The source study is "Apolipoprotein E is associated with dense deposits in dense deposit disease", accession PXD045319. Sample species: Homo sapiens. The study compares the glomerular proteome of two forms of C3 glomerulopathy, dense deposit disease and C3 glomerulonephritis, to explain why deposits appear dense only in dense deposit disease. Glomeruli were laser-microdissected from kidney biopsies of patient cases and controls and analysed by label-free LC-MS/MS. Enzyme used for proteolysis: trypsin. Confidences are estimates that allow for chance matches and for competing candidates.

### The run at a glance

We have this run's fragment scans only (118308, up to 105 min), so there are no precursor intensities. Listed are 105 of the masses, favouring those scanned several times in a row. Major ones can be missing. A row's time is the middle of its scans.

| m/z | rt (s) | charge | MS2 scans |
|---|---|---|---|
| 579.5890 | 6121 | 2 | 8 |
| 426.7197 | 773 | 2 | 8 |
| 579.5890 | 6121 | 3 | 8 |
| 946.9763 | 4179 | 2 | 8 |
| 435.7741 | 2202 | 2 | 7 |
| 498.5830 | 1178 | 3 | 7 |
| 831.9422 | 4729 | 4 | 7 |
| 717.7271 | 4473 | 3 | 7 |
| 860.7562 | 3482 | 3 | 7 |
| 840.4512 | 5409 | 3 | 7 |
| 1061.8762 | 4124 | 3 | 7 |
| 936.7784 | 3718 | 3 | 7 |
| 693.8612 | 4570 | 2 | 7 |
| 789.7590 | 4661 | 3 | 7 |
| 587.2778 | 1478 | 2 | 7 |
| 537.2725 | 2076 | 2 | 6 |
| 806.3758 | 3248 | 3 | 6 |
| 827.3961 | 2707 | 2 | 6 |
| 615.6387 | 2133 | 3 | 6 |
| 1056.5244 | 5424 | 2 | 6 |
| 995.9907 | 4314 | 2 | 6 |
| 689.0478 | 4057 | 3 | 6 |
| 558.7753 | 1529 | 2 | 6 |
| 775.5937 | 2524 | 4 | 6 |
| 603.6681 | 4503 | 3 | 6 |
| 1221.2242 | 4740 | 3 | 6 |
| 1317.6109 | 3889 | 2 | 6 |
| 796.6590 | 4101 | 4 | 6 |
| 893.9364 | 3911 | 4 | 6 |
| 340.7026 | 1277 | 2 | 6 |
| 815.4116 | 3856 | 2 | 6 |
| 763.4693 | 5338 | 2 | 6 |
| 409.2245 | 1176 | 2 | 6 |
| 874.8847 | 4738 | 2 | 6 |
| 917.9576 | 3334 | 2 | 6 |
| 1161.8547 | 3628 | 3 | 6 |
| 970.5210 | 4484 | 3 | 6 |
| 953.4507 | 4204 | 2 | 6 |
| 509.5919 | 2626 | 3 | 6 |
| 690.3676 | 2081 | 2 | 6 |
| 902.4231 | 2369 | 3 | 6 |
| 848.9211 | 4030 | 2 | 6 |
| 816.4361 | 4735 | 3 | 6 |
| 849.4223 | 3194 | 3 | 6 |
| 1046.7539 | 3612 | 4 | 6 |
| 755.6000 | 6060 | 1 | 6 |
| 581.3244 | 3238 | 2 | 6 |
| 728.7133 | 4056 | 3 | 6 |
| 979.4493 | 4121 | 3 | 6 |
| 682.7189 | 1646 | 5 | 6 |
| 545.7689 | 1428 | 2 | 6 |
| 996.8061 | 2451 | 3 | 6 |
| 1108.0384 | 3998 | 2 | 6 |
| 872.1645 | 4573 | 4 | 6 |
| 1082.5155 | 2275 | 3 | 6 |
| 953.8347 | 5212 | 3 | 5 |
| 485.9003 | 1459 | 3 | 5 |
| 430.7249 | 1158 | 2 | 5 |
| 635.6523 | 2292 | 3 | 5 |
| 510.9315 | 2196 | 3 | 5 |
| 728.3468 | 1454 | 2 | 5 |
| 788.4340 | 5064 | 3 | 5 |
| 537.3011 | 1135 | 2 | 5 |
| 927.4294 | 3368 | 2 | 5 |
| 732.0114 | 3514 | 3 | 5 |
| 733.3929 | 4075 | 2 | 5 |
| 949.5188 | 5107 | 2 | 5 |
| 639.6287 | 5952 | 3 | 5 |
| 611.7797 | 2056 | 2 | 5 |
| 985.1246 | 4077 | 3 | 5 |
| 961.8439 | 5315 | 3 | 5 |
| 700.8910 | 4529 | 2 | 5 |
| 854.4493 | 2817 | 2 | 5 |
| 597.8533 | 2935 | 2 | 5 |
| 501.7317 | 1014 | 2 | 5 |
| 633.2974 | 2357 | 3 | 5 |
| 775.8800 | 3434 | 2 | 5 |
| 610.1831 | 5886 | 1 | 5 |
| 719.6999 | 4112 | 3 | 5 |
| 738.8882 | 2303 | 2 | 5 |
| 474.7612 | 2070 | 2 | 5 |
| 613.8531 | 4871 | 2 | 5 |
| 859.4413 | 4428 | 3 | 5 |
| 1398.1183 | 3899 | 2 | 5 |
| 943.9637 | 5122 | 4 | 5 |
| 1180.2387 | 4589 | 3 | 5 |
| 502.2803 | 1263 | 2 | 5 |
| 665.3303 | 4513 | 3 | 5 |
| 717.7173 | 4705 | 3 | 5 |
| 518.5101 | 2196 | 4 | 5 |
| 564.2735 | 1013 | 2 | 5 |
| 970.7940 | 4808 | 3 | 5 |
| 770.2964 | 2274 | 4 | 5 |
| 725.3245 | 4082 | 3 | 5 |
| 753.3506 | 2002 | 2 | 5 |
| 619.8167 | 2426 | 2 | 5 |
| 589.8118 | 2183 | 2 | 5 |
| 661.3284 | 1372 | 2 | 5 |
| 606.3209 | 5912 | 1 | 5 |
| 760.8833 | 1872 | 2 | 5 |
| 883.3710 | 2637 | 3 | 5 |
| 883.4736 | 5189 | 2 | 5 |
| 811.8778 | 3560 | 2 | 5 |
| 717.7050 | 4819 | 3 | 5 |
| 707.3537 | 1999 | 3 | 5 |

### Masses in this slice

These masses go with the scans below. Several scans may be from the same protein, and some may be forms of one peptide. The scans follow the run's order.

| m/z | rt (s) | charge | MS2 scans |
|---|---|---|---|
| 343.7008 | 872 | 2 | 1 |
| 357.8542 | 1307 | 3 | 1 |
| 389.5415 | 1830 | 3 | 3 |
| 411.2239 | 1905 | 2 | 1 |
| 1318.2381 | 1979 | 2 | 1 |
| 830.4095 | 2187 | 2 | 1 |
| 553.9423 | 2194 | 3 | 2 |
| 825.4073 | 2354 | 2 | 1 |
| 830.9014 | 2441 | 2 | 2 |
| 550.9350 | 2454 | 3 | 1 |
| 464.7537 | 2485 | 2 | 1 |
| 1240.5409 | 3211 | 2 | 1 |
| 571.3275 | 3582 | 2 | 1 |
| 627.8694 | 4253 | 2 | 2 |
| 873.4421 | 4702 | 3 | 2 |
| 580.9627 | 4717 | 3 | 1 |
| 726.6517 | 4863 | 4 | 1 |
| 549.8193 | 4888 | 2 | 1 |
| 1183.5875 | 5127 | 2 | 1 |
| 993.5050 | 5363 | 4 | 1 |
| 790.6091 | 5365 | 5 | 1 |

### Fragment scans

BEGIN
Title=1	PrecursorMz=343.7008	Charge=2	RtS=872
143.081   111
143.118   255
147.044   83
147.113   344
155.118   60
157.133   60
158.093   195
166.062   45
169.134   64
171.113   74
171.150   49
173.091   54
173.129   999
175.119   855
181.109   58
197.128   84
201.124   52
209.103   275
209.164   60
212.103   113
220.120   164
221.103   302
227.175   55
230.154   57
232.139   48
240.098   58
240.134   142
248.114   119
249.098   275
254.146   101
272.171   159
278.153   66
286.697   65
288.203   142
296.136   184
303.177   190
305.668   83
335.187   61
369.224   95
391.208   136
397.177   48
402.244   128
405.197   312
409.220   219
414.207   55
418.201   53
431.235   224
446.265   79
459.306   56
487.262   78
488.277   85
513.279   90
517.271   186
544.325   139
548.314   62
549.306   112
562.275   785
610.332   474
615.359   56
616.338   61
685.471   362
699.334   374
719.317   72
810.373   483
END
First choice: AALQGAR (98%)
Protein: Laminin subunit alpha-5 (LAMA5, O15230)
Peak labels: 143.081 = b2; 158.093 = y1-NH3; 175.119 = y1; 303.177 = y3; 335.187 = parent-NH3^2; 414.207 = y4-NH3; 431.235 = y4; 544.325 = y5; 615.359 = y6

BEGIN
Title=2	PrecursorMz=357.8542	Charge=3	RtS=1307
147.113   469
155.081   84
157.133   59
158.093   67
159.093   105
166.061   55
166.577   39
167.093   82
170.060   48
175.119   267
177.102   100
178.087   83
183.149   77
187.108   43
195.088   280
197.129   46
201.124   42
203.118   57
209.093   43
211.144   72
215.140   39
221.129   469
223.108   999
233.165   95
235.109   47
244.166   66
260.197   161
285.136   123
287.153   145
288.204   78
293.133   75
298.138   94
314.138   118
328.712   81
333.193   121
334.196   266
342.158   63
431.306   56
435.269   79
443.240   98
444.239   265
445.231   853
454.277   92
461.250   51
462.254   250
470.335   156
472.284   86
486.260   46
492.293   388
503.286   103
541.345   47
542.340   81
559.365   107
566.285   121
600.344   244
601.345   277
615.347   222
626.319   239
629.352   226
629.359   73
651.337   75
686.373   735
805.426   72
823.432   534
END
First choice: TFHGHGFLR (99%)
Protein: Laminin subunit alpha-5 (LAMA5, O15230)
Peak labels: 158.093 = y1-NH3; 175.119 = y1; 221.129 = a2; 288.204 = y2; 342.158 = internal FHG; 435.269 = y3; 492.293 = y4; 629.352 = y5; 686.373 = y6; 823.432 = y7

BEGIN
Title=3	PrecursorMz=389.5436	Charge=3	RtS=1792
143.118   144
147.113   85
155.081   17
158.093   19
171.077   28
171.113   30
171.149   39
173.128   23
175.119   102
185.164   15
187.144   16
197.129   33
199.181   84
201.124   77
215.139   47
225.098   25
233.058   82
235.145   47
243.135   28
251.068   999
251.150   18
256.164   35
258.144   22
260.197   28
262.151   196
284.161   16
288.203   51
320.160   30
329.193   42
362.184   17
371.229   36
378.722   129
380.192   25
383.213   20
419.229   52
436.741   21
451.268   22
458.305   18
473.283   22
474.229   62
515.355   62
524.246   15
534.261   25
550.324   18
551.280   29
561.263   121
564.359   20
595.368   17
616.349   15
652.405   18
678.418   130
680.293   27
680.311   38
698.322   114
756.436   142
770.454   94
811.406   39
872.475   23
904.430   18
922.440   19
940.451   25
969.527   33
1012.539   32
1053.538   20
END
First choice: LIELHSPDSR (99%)
Protein: Beta-2-syntrophin (SNTB2, Q13425)
Peak labels: 158.093 = y1-NH3; 175.119 = y1; 199.181 = a2; 262.151 = y2; 362.184 = internal ELH-H2O; 380.192 = internal ELH; 474.229 = y4; 561.263 = y5; 680.311 = y6-H2O; 698.322 = y6; 811.406 = y7; 922.440 = y8-H2O; 940.451 = y8; 1053.538 = y9

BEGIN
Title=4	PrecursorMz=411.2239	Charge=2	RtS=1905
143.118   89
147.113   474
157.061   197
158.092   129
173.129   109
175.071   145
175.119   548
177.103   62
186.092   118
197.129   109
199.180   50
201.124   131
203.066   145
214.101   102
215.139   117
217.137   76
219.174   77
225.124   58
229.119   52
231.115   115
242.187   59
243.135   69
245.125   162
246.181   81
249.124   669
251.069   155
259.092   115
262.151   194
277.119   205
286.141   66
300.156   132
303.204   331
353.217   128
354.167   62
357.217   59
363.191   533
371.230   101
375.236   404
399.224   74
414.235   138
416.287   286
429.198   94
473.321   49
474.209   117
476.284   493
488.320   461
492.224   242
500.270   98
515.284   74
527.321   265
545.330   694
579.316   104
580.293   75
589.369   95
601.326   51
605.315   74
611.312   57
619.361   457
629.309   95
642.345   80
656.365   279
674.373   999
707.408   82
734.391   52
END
First choice: FEELGVK (99%)
Protein: Lactoylglutathione lyase (GLO1, Q04760)
Peak labels: 147.113 = y1; 246.181 = y2; 249.124 = a2; 277.119 = b2; 300.156 = internal ELG; 303.204 = y3; 399.224 = internal ELGV; 416.287 = y4; 429.198 = internal EELG; 527.321 = y5-H2O; 545.330 = y5; 656.365 = y6-H2O; 674.373 = y6

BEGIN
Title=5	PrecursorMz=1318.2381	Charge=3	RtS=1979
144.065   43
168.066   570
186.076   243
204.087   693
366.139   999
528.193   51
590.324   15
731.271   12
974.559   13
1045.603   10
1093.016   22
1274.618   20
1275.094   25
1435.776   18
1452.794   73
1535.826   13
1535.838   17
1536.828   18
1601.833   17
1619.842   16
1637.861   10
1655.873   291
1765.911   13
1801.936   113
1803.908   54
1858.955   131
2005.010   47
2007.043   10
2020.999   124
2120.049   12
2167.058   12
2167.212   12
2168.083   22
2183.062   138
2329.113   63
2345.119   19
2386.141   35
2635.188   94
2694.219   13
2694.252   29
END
First choice: GVHN[Glycan:HexNAc6Hex7Fuc1]ASLALSASIGR picked at isotope +1 (90%)
Protein: Laminin subunit alpha-5 (LAMA5, O15230)
Peak labels: 144.065 = HexNAc fragment oxonium; 168.066 = HexNAc-2H2O oxonium; 186.076 = HexNAc-H2O oxonium; 204.087 = HexNAc oxonium; 366.139 = HexHexNAc oxonium; 528.193 = Hex2HexNAc oxonium; 590.324 = y6; 974.559 = y10; 1045.603 = y11; 1452.794 = Y0; 1655.873 = Y1; 1801.936 = Y1+Fuc; 1858.955 = Y2; 2005.010 = Y2+Fuc; 2020.999 = Y3; 2183.062 = Y4; 2345.119 = Y5

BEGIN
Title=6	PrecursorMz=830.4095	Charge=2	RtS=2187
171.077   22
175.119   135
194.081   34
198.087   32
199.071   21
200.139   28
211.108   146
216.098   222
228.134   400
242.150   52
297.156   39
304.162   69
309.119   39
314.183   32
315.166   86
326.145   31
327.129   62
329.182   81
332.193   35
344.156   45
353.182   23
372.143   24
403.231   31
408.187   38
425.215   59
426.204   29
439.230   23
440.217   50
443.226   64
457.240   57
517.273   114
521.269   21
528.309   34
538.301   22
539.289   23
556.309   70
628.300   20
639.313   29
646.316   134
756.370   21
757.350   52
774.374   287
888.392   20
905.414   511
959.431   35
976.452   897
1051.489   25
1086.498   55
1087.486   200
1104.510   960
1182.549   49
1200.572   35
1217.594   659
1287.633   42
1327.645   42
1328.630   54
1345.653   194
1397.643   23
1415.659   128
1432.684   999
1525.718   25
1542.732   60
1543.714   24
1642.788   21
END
First choice: VQSQLQAMQENVER (99%)
Protein: Laminin subunit alpha-5 (LAMA5, O15230)
Peak labels: 175.119 = y1; 198.087 = internal QS-H2O; 200.139 = a2; 211.108 = b2-NH3; 216.098 = internal QS; 228.134 = b2; 242.150 = internal QL; 297.156 = b3-H2O; 304.162 = y2; 315.166 = b3; 326.145 = internal QSQ-H2O; 329.182 = internal SQL; 344.156 = internal QSQ; 403.231 = y3; 425.215 = b4-H2O; 443.226 = b4; 457.240 = internal QSQL; 517.273 = y4; 538.301 = b5-H2O; 556.309 = b5; 628.300 = y5-H2O; 646.316 = y5; 756.370 = y6-H2O; 757.350 = y6-NH3; 774.374 = y6; 888.392 = y7-NH3; 905.414 = y7; 959.431 = y8-NH3; 976.452 = y8; 1086.498 = y9-H2O; 1087.486 = y9-NH3; 1104.510 = y9; 1200.572 = y10-NH3; 1217.594 = y10; 1327.645 = y11-H2O; 1328.630 = y11-NH3; 1345.653 = y11; 1415.659 = y12-NH3; 1432.684 = y12; 1542.732 = y13-H2O; 1543.714 = y13-NH3

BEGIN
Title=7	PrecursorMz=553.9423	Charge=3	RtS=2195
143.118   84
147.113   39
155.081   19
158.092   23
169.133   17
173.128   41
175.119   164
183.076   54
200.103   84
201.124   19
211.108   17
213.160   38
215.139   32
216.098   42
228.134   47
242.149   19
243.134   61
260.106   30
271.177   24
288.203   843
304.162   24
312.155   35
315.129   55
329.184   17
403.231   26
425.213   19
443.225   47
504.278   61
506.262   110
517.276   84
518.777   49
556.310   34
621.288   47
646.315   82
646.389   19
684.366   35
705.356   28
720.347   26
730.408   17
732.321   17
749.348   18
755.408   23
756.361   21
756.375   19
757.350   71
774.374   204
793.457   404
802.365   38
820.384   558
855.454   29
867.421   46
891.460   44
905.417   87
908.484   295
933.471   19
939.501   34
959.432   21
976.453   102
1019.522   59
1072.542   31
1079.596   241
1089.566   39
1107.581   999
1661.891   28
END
Same neutral mass as scan 6, in a different charge state and at about the same time. Shared peaks include scan 6's y1, y2, y3, y4, y5, y6, y7 and y8.
First choice: VQSQLQAMQENVER (99%)
Protein: Laminin subunit alpha-5 (LAMA5, O15230)
Peak labels: 158.092 = y1-NH3; 175.119 = y1; 211.108 = b2-NH3; 228.134 = b2; 304.162 = y2; 403.231 = y3; 425.213 = b4-H2O; 443.225 = b4; 517.276 = y4; 556.310 = b5; 646.315 = y5; 684.366 = b6; 755.408 = b7; 756.361 = y6-H2O; 757.350 = y6-NH3; 774.374 = y6; 905.417 = y7; 959.432 = y8-NH3; 976.453 = y8

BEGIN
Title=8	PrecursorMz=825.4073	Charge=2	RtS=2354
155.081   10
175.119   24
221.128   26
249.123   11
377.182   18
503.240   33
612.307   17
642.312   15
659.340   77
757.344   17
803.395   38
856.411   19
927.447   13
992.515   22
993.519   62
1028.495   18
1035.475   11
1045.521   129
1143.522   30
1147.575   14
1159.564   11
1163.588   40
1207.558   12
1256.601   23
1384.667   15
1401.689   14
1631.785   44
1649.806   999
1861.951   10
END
First choice: TFQLDTAVDRPC[Carbamidomethyl]AR (90%)
Protein: Laminin subunit alpha-5 (LAMA5, O15230)
Peak labels: 175.119 = y1; 221.128 = a2; 249.123 = b2; 377.182 = b3; 503.240 = y4; 642.312 = y5-NH3; 659.340 = y5; 757.344 = y6-NH3; 856.411 = y7-NH3; 927.447 = y8-NH3; 1028.495 = y9-NH3; 1045.521 = y9; 1143.522 = y10-NH3; 1147.575 = b10; 1256.601 = y11-NH3; 1384.667 = y12-NH3; 1401.689 = y12; 1649.806 = parent

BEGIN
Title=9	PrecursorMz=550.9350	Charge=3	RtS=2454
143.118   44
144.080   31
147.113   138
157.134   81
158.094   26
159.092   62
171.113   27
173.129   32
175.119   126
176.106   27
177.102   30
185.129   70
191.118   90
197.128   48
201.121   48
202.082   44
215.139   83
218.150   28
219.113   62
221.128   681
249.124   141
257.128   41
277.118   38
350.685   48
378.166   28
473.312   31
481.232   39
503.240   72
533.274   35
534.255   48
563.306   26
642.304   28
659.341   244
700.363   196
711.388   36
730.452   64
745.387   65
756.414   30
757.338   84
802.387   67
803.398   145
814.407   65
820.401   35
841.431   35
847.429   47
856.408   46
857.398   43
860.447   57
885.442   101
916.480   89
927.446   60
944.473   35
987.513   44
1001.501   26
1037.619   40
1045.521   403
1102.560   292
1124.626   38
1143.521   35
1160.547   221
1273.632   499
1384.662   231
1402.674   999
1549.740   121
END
Compared with scan 8, this peptide measures about 0.98 Da heavier. Shared peaks include that scan's b2, y1, y4, y5 and y9. Moved by the same mass: that scan's b3 to 378.166, y12 to 1402.674.
First choice: TFQ[Deamidated]LDTAVDRPC[Carbamidomethyl]AR (99%)
Protein: Laminin subunit alpha-5 (LAMA5, O15230)
Peak labels: 143.118 = internal AV-CO; 158.094 = y1-NH3; 171.113 = internal AV; 175.119 = y1; 221.128 = a2; 249.124 = b2; 277.118 = internal FQ[Deamidated]; 378.166 = b3; 503.240 = y4; 659.341 = y5; 757.338 = y6-NH3; 856.408 = y7-NH3; 927.446 = y8-NH3; 944.473 = y8; 1045.521 = y9; 1143.521 = y10-NH3; 1160.547 = y10; 1273.632 = y11; 1384.662 = y12-H2O; 1402.674 = y12; 1549.740 = y13

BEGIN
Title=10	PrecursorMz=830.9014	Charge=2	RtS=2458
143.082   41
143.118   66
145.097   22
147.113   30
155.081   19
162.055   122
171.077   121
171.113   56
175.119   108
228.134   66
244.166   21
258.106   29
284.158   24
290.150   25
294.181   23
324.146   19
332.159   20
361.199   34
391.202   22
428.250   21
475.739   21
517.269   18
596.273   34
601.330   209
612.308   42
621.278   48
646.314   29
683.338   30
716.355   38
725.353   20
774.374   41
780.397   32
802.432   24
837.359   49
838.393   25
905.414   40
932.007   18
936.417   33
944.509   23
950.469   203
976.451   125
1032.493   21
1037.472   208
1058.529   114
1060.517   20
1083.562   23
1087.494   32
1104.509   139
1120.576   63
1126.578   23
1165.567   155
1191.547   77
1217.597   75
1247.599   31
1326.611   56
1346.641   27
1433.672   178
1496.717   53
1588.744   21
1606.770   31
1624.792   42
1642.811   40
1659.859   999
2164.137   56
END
Against scan 7, this peptide measures about 0.98 Da heavier. Recurring here: scan 7's b2, y1, y4, y5, y6, y7 and y8.
First choice: VQSQ[Deamidated]LQAMQENVER (99%)
Protein: Laminin subunit alpha-5 (LAMA5, O15230)
Peak labels: 175.119 = y1; 228.134 = b2; 517.269 = y4; 646.314 = y5; 774.374 = y6; 905.414 = y7; 976.451 = y8; 1104.509 = y9; 1217.597 = y10; 1346.641 = y11; 1433.672 = y12

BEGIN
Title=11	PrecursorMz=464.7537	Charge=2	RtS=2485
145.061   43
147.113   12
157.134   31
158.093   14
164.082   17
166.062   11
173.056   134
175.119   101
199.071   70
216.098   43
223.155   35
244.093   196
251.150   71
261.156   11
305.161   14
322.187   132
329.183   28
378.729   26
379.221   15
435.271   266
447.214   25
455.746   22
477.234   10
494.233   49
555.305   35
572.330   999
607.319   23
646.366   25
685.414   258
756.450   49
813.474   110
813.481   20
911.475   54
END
First choice: no peptide assigned

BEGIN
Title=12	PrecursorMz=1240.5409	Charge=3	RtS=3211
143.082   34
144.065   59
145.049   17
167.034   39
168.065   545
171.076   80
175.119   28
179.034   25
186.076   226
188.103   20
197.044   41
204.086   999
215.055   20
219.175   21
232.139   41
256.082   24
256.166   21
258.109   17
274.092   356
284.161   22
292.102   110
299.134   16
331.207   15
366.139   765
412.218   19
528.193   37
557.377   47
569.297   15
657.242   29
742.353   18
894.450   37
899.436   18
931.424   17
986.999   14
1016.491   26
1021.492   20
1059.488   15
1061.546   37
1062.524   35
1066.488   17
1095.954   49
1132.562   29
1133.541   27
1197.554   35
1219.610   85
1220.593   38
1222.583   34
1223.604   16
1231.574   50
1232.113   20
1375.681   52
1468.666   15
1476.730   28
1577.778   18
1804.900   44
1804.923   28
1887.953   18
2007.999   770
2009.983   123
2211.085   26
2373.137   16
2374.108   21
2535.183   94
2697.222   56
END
First choice: LN[Glycan:HexNAc4Hex5NeuAc1]TTGVSAGC[Carbamidomethyl]TADLLVGR picked at isotope +1 (90%)
Protein: Laminin subunit alpha-5 (LAMA5, O15230)
Peak labels: 144.065 = HexNAc fragment oxonium; 168.065 = HexNAc-2H2O oxonium; 175.119 = y1; 186.076 = HexNAc-H2O oxonium; 204.086 = HexNAc oxonium; 232.139 = y2; 274.092 = NeuAc-H2O oxonium; 292.102 = NeuAc oxonium; 331.207 = y3; 366.139 = HexHexNAc oxonium; 412.218 = b4-H2O; 528.193 = Hex2HexNAc oxonium; 557.377 = y5; 569.297 = b6-NH3; 657.242 = HexHexNAcNeuAc oxonium; 1061.546 = y10; 1132.562 = y11; 1133.541 = b12; 1219.610 = y12; 1375.681 = y14; 1476.730 = y15; 1577.778 = y16; 1804.923 = Y0; 2007.999 = Y1; 2211.085 = Y2; 2373.137 = Y3; 2535.183 = Y4; 2697.222 = Y5

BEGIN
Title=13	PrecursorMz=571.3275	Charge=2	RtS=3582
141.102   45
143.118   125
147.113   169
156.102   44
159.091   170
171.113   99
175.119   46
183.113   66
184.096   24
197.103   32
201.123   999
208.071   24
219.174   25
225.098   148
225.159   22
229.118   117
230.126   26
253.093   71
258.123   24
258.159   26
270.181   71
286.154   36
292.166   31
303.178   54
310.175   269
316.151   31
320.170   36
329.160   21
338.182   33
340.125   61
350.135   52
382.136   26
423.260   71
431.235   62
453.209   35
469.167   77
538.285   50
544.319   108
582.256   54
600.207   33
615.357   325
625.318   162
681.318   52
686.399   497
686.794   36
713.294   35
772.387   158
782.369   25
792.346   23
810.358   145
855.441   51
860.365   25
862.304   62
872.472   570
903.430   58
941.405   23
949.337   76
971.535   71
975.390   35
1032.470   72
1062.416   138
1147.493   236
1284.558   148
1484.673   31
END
Relative to scan 1, this peptide measures about 455.25 Da heavier. Shared peaks include that scan's y1, y3, y4, y5 and y6.
First choice: GLVWAALQGAR (99%)
Protein: Laminin subunit alpha-5 (LAMA5, O15230)
Peak labels: 143.118 = a2; 159.091 = W immonium; 171.113 = b2; 175.119 = y1; 270.181 = b3; 286.154 = y3-NH3; 303.178 = y3; 329.160 = internal WAA; 431.235 = y4; 544.319 = y5; 615.357 = y6; 686.399 = y7; 855.441 = y8-NH3; 872.472 = y8; 971.535 = y9

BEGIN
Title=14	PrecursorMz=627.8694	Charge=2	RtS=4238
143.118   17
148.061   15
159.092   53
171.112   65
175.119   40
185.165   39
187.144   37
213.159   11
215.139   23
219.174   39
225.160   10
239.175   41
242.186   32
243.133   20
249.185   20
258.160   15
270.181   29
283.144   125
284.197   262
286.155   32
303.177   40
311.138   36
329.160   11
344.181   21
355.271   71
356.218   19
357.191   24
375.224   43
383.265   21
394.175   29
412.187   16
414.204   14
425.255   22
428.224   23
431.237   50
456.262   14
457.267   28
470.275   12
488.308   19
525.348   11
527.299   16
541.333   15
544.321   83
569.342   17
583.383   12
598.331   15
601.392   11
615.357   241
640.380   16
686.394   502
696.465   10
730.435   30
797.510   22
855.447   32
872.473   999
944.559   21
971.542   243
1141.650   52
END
Against scan 13, this peptide measures about 113.08 Da heavier. Recurring here: that scan's y1, y3, y4, y5, y6, y7, y8 and y9. Moved by the same mass: that scan's b2 to 284.197 (b3 here), b3 to 383.265 (b4 here).
First choice: LGLVWAALQGAR (99%)
Protein: Laminin subunit alpha-5 (LAMA5, O15230)
Peak labels: 143.118 = a2; 159.092 = W immonium; 171.112 = b2; 175.119 = y1; 185.165 = internal LV-CO; 213.159 = internal LV; 270.181 = internal GLV; 284.197 = b3; 286.155 = y3-NH3; 303.177 = y3; 329.160 = internal WAA; 355.271 = a4; 357.191 = internal VWA; 383.265 = b4; 428.224 = y8-NH3^2; 431.237 = y4; 456.262 = internal GLVW; 470.275 = internal LVWA; 527.299 = y5-NH3; 544.321 = y5; 569.342 = b5; 598.331 = y6-NH3; 615.357 = y6; 640.380 = b6; 686.394 = y7; 855.447 = y8-NH3; 872.473 = y8; 971.542 = y9; 1141.650 = y11
Probable co-eluting peptide: FYTIEILKVE [z=2] - 148.061 = y1; 311.138 = b2; 375.224 = y3; 412.187 = b3; 488.308 = y4; 601.392 = y5; 730.435 = y6

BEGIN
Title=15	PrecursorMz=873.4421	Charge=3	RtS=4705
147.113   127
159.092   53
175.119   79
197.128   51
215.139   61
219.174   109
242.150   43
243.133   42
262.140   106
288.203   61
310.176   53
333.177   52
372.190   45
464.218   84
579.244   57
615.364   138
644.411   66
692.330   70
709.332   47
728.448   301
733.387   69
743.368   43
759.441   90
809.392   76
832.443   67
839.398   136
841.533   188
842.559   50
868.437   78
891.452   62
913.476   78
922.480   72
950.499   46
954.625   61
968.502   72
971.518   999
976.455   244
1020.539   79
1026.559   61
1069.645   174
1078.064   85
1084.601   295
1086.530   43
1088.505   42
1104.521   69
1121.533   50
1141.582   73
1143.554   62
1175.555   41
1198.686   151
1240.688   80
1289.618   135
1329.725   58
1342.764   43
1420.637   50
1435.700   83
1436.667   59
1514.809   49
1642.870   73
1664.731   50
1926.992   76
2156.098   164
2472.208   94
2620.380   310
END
First choice: RVPVYILLDEMNAQHFLDMADK (99%)
Protein: Protein FAM83H (FAM83H, Q6ZRV2)
Peak labels: 147.113 = y1; 197.128 = internal VP; 262.140 = y2; 333.177 = y3; 464.218 = y4; 579.244 = y5; 615.364 = b5; 692.330 = y6; 728.448 = b6; 839.398 = y7; 841.533 = b7; 954.625 = b8; 976.455 = y8; 1020.539 = b17^2; 1069.645 = b9; 1078.064 = b18^2; 1104.521 = y9; 1175.555 = y10; 1198.686 = b10; 1329.725 = b11; 1420.637 = y12; 1514.809 = b13; 1642.870 = b14; 1926.992 = b16; 2472.208 = b21

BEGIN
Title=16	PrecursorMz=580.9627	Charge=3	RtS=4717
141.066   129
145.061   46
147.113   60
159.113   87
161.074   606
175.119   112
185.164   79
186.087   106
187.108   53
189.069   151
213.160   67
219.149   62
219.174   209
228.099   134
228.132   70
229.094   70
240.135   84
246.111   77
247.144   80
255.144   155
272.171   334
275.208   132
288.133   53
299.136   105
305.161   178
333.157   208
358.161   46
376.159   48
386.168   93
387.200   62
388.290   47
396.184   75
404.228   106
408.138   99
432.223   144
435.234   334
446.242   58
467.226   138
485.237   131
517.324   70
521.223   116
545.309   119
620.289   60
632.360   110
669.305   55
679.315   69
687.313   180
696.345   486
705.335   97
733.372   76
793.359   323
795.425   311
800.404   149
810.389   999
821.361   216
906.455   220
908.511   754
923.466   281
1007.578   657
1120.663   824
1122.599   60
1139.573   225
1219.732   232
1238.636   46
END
First choice: SGTASVVCLLNNFYPR (99%)
Protein: Immunoglobulin kappa light chain (P0DOX7) (or a close relative)
Peak labels: 145.061 = b2; 175.119 = y1; 228.099 = b3-H2O; 246.111 = b3; 255.144 = y2-NH3; 272.171 = y2; 299.136 = b4-H2O; 376.159 = internal NNF; 386.168 = b5-H2O; 435.234 = y3; 485.237 = b6-H2O; 679.315 = y5-NH3; 687.313 = b8-H2O; 696.345 = y5; 705.335 = b8; 793.359 = y6-NH3; 800.404 = b9-H2O; 810.389 = y6; 906.455 = y7-NH3; 923.466 = y7; 1139.573 = y9; 1238.636 = y10

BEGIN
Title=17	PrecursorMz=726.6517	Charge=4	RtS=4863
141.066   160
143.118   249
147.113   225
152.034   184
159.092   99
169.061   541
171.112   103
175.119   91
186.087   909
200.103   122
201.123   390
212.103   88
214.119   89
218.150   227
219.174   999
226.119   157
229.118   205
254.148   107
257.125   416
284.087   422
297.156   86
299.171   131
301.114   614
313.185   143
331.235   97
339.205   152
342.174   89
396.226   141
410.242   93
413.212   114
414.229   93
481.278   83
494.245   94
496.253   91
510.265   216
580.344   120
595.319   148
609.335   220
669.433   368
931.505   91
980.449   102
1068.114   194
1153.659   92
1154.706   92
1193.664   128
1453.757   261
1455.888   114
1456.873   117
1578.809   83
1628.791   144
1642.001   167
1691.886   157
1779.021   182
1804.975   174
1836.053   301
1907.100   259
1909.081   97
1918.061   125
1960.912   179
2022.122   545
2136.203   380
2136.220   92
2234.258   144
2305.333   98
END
First choice: GQDLGQAVLDAGHSVSTLEK[Methyl]TLPQLLAK (80%); else GQDLGQAVLDAGHSVSTLE[Methyl]KTLPQLLAK (10%)
The fragments leave the site open.
Protein: Laminin subunit alpha-5 (LAMA5, O15230)
Peak labels, taking the likeliest candidate: 143.118 = internal LG-CO; 147.113 = y1; 169.061 = b2-NH3; 171.112 = internal LG; 186.087 = b2; 200.103 = internal QA; 201.123 = y2-NH3; 218.150 = y2; 226.119 = internal PQ; 229.118 = internal DL; 257.125 = internal GQA; 284.087 = b3-NH3; 299.171 = internal LGQ; 301.114 = b3; 331.235 = y3; 339.205 = internal LPQ; 669.433 = y6; 980.449 = b10-NH3; 1068.114 = y20^2; 1154.706 = y10; 1455.888 = y13; 1642.001 = y15; 1779.021 = y16; 1836.053 = y17; 1907.100 = y18; 2022.122 = y19; 2234.258 = y21; 2305.333 = y22

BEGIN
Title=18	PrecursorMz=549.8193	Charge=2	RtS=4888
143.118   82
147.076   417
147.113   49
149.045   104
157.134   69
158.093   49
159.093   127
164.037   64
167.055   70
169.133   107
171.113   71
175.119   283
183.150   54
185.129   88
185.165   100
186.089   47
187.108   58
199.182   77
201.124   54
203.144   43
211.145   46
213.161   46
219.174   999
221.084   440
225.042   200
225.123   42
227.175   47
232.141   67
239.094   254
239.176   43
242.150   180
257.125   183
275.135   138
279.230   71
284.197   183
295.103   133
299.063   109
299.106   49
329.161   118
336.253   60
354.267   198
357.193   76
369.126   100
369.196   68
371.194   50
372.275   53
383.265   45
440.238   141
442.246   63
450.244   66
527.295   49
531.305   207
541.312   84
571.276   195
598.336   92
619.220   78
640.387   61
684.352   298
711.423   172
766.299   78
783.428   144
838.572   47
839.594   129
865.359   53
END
Against scan 14, the neutral mass is about 156.10 Da lighter. Recurring here: scan 14's b2, b3, b4 and b6. Shifted by that mass: scan 14's y3 to 147.076 (y2 here), y4 to 275.135 (y3 here).
First choice: LGLVWAALQGA (99%)
Protein: Laminin subunit alpha-5 (LAMA5, O15230)
Peak labels: 143.118 = a2; 147.076 = y2; 159.093 = W immonium; 171.113 = b2; 257.125 = y3-H2O; 275.135 = y3; 284.197 = b3; 371.194 = y4-NH3; 383.265 = b4; 640.387 = b6; 711.423 = b7

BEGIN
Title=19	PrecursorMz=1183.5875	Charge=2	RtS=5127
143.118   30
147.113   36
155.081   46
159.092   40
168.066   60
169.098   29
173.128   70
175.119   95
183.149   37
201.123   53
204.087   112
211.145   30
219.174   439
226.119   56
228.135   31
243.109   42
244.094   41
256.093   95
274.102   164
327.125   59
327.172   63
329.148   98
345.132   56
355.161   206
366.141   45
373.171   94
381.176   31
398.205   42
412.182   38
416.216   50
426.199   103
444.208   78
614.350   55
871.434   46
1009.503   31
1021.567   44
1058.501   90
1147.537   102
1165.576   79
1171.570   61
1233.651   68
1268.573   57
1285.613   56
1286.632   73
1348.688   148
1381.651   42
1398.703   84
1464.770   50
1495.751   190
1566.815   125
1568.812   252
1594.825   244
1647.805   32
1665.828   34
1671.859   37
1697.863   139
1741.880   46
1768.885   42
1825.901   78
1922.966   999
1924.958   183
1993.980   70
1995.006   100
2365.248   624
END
First choice: GDTVAPGAEGLLNLRPDDFVFY (99%)
Protein: Laminin subunit alpha-5 (LAMA5, O15230)
Peak labels: 155.081 = internal PG; 169.098 = internal AP; 173.128 = internal TV-CO; 201.123 = internal TV; 226.119 = internal APG; 228.135 = internal LN; 256.093 = b3-H2O; 274.102 = b3; 329.148 = y2; 355.161 = b4-H2O; 373.171 = b4; 412.182 = internal PGAEG; 416.216 = a5; 426.199 = b5-H2O; 444.208 = b5; 1058.501 = y8; 1171.570 = y9; 1268.573 = y10-NH3; 1285.613 = y10; 1398.703 = y11; 1464.770 = b15; 1568.812 = y13; 1697.863 = y14; 1768.885 = y15; 1825.901 = y16; 1922.966 = y17; 1993.980 = y18

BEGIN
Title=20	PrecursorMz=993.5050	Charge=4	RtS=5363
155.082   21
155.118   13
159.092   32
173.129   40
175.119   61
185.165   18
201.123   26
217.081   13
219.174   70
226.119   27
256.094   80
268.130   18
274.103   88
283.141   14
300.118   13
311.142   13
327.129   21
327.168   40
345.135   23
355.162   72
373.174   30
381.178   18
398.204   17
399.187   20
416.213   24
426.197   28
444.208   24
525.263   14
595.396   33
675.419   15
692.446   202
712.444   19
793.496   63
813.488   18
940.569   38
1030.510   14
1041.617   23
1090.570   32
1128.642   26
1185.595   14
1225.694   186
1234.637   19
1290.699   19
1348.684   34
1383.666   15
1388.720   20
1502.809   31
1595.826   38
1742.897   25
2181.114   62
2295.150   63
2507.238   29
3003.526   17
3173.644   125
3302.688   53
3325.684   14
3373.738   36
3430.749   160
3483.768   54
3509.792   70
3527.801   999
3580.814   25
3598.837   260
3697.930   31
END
Compared with scan 19, the neutral mass is about 1604.83 Da heavier. The peaks in common include scan 19's b3, b4 and b5. Moved by the same mass: scan 19's y11 to 3003.526 (y26 here), y13 to 3173.644 (y28 here), y14 to 3302.688 (y29 here), y15 to 3373.738 (y30 here), y16 to 3430.749 (y31 here).
First choice: GDTVAPGAEGLLNLRPDDFVFYVGGYPSTFTPPPLLR with a sodium ion in place of a proton (+21.982 Da) (unlocalised) (90%)
Protein: Laminin subunit alpha-5 (LAMA5, O15230)
Peak labels: 155.082 = internal PG; 173.129 = internal TV-CO; 175.119 = y1; 201.123 = internal TV; 217.081 = internal DT; 226.119 = internal APG; 256.094 = b3-H2O; 274.103 = b3; 311.142 = internal FY; 355.162 = b4-H2O; 373.174 = b4; 416.213 = a5; 426.197 = b5-H2O; 444.208 = b5; 595.396 = y5; 675.419 = y6-NH3; 692.446 = y6; 793.496 = y7; 940.569 = y8; 1030.510 = b20^2; 1041.617 = y9; 1128.642 = y10; 1185.595 = b22^2; 1225.694 = y11; 1388.720 = y24^2; 1502.809 = y14; 2295.150 = y20; 2507.238 = y22; 3003.526 = y26; 3173.644 = y28; 3302.688 = y29; 3373.738 = y30; 3430.749 = y31; 3509.792 = y32-H2O; 3527.801 = y32; 3580.814 = y33-H2O; 3598.837 = y33; 3697.930 = y34

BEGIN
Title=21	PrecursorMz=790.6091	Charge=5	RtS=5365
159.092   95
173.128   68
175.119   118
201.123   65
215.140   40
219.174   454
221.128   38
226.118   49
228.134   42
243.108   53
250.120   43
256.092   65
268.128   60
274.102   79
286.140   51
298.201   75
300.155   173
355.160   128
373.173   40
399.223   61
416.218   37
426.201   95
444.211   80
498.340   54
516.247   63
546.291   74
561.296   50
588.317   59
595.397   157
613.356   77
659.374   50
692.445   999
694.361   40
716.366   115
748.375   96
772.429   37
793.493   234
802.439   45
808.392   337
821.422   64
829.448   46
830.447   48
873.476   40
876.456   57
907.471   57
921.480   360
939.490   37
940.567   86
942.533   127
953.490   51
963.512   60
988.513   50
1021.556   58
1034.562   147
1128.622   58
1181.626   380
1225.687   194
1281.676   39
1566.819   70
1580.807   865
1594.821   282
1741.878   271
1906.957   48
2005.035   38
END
Relative to scan 20, this peptide measures about 21.98 Da lighter. The peaks in common include scan 20's b5, y1, y5, y6, y7, y8, y10 and y11.
First choice: GDTVAPGAEGLLNLRPDDFVFYVGGYPSTFTPPPLLR (90%)
Protein: Laminin subunit alpha-5 (LAMA5, O15230)
Peak labels: 175.119 = y1; 226.118 = internal APG; 256.092 = b3-H2O; 268.128 = internal PST-H2O; 274.102 = b3; 286.140 = internal PST; 298.201 = y5^2; 300.155 = internal EGL; 355.160 = b4-H2O; 373.173 = b4; 426.201 = b5-H2O; 444.211 = b5; 498.340 = y4; 595.397 = y5; 613.356 = y11^2; 692.445 = y6; 772.429 = b16-H2O^2; 793.493 = y7; 940.567 = y8; 1128.622 = y10; 1225.687 = y11

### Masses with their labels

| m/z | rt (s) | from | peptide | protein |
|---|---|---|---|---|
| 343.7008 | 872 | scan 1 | AALQGAR | LAMA5 |
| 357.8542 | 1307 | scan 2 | TFHGHGFLR | LAMA5 |
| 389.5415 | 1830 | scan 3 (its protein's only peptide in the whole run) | LIELHSPDSR | SNTB2 (rests on one peptide) |
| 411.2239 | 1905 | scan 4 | FEELGVK | GLO1 |
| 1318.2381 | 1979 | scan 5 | GVHN[Glycan:HexNAc6Hex7Fuc1]ASLALSASIGR picked at isotope +1 | LAMA5 |
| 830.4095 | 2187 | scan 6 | VQSQLQAMQENVER | LAMA5 |
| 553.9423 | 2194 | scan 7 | VQSQLQAMQENVER | LAMA5 |
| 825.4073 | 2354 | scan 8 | TFQLDTAVDRPC[Carbamidomethyl]AR | LAMA5 |
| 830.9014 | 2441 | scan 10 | VQSQ[Deamidated]LQAMQENVER | LAMA5 |
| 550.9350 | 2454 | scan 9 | TFQ[Deamidated]LDTAVDRPC[Carbamidomethyl]AR | LAMA5 |
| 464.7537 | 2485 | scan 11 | unassigned | - |
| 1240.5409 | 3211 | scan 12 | LN[Glycan:HexNAc4Hex5NeuAc1]TTGVSAGC[Carbamidomethyl]TADLLVGR picked at isotope +1 | LAMA5 |
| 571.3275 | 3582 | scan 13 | GLVWAALQGAR | LAMA5 |
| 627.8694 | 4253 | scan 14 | LGLVWAALQGAR | LAMA5 |
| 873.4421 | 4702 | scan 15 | RVPVYILLDEMNAQHFLDMADK | FAM83H |
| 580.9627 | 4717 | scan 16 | SGTASVVCLLNNFYPR | Immunoglobulin kappa light chain (P0DOX7) (or a close relative) |
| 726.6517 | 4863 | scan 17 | GQDLGQAVLDAGHSVSTLEK[Methyl]TLPQLLAK (site uncertain) | LAMA5 |
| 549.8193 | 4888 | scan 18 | LGLVWAALQGA | LAMA5 |
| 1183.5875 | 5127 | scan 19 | GDTVAPGAEGLLNLRPDDFVFY | LAMA5 |
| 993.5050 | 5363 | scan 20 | GDTVAPGAEGLLNLRPDDFVFYVGGYPSTFTPPPLLR + a sodium ion in place of a proton (+21.982 Da) (site open) | LAMA5 |
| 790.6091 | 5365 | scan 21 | GDTVAPGAEGLLNLRPDDFVFYVGGYPSTFTPPPLLR | LAMA5 |

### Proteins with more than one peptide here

- Scans 1, 2, 5, 6, 7, 8, 9, 10, 12, 13, 14, 17, 18, 19, 20 and 21: 12 peptides of Laminin subunit alpha-5 (LAMA5, O15230). These scans cover residues 2583-2594, 2646-2659, 2669-2696, 2704-2718, 2856-2892, 2918-2931, 3106-3123 and 3126-3134 of its 3695 residues.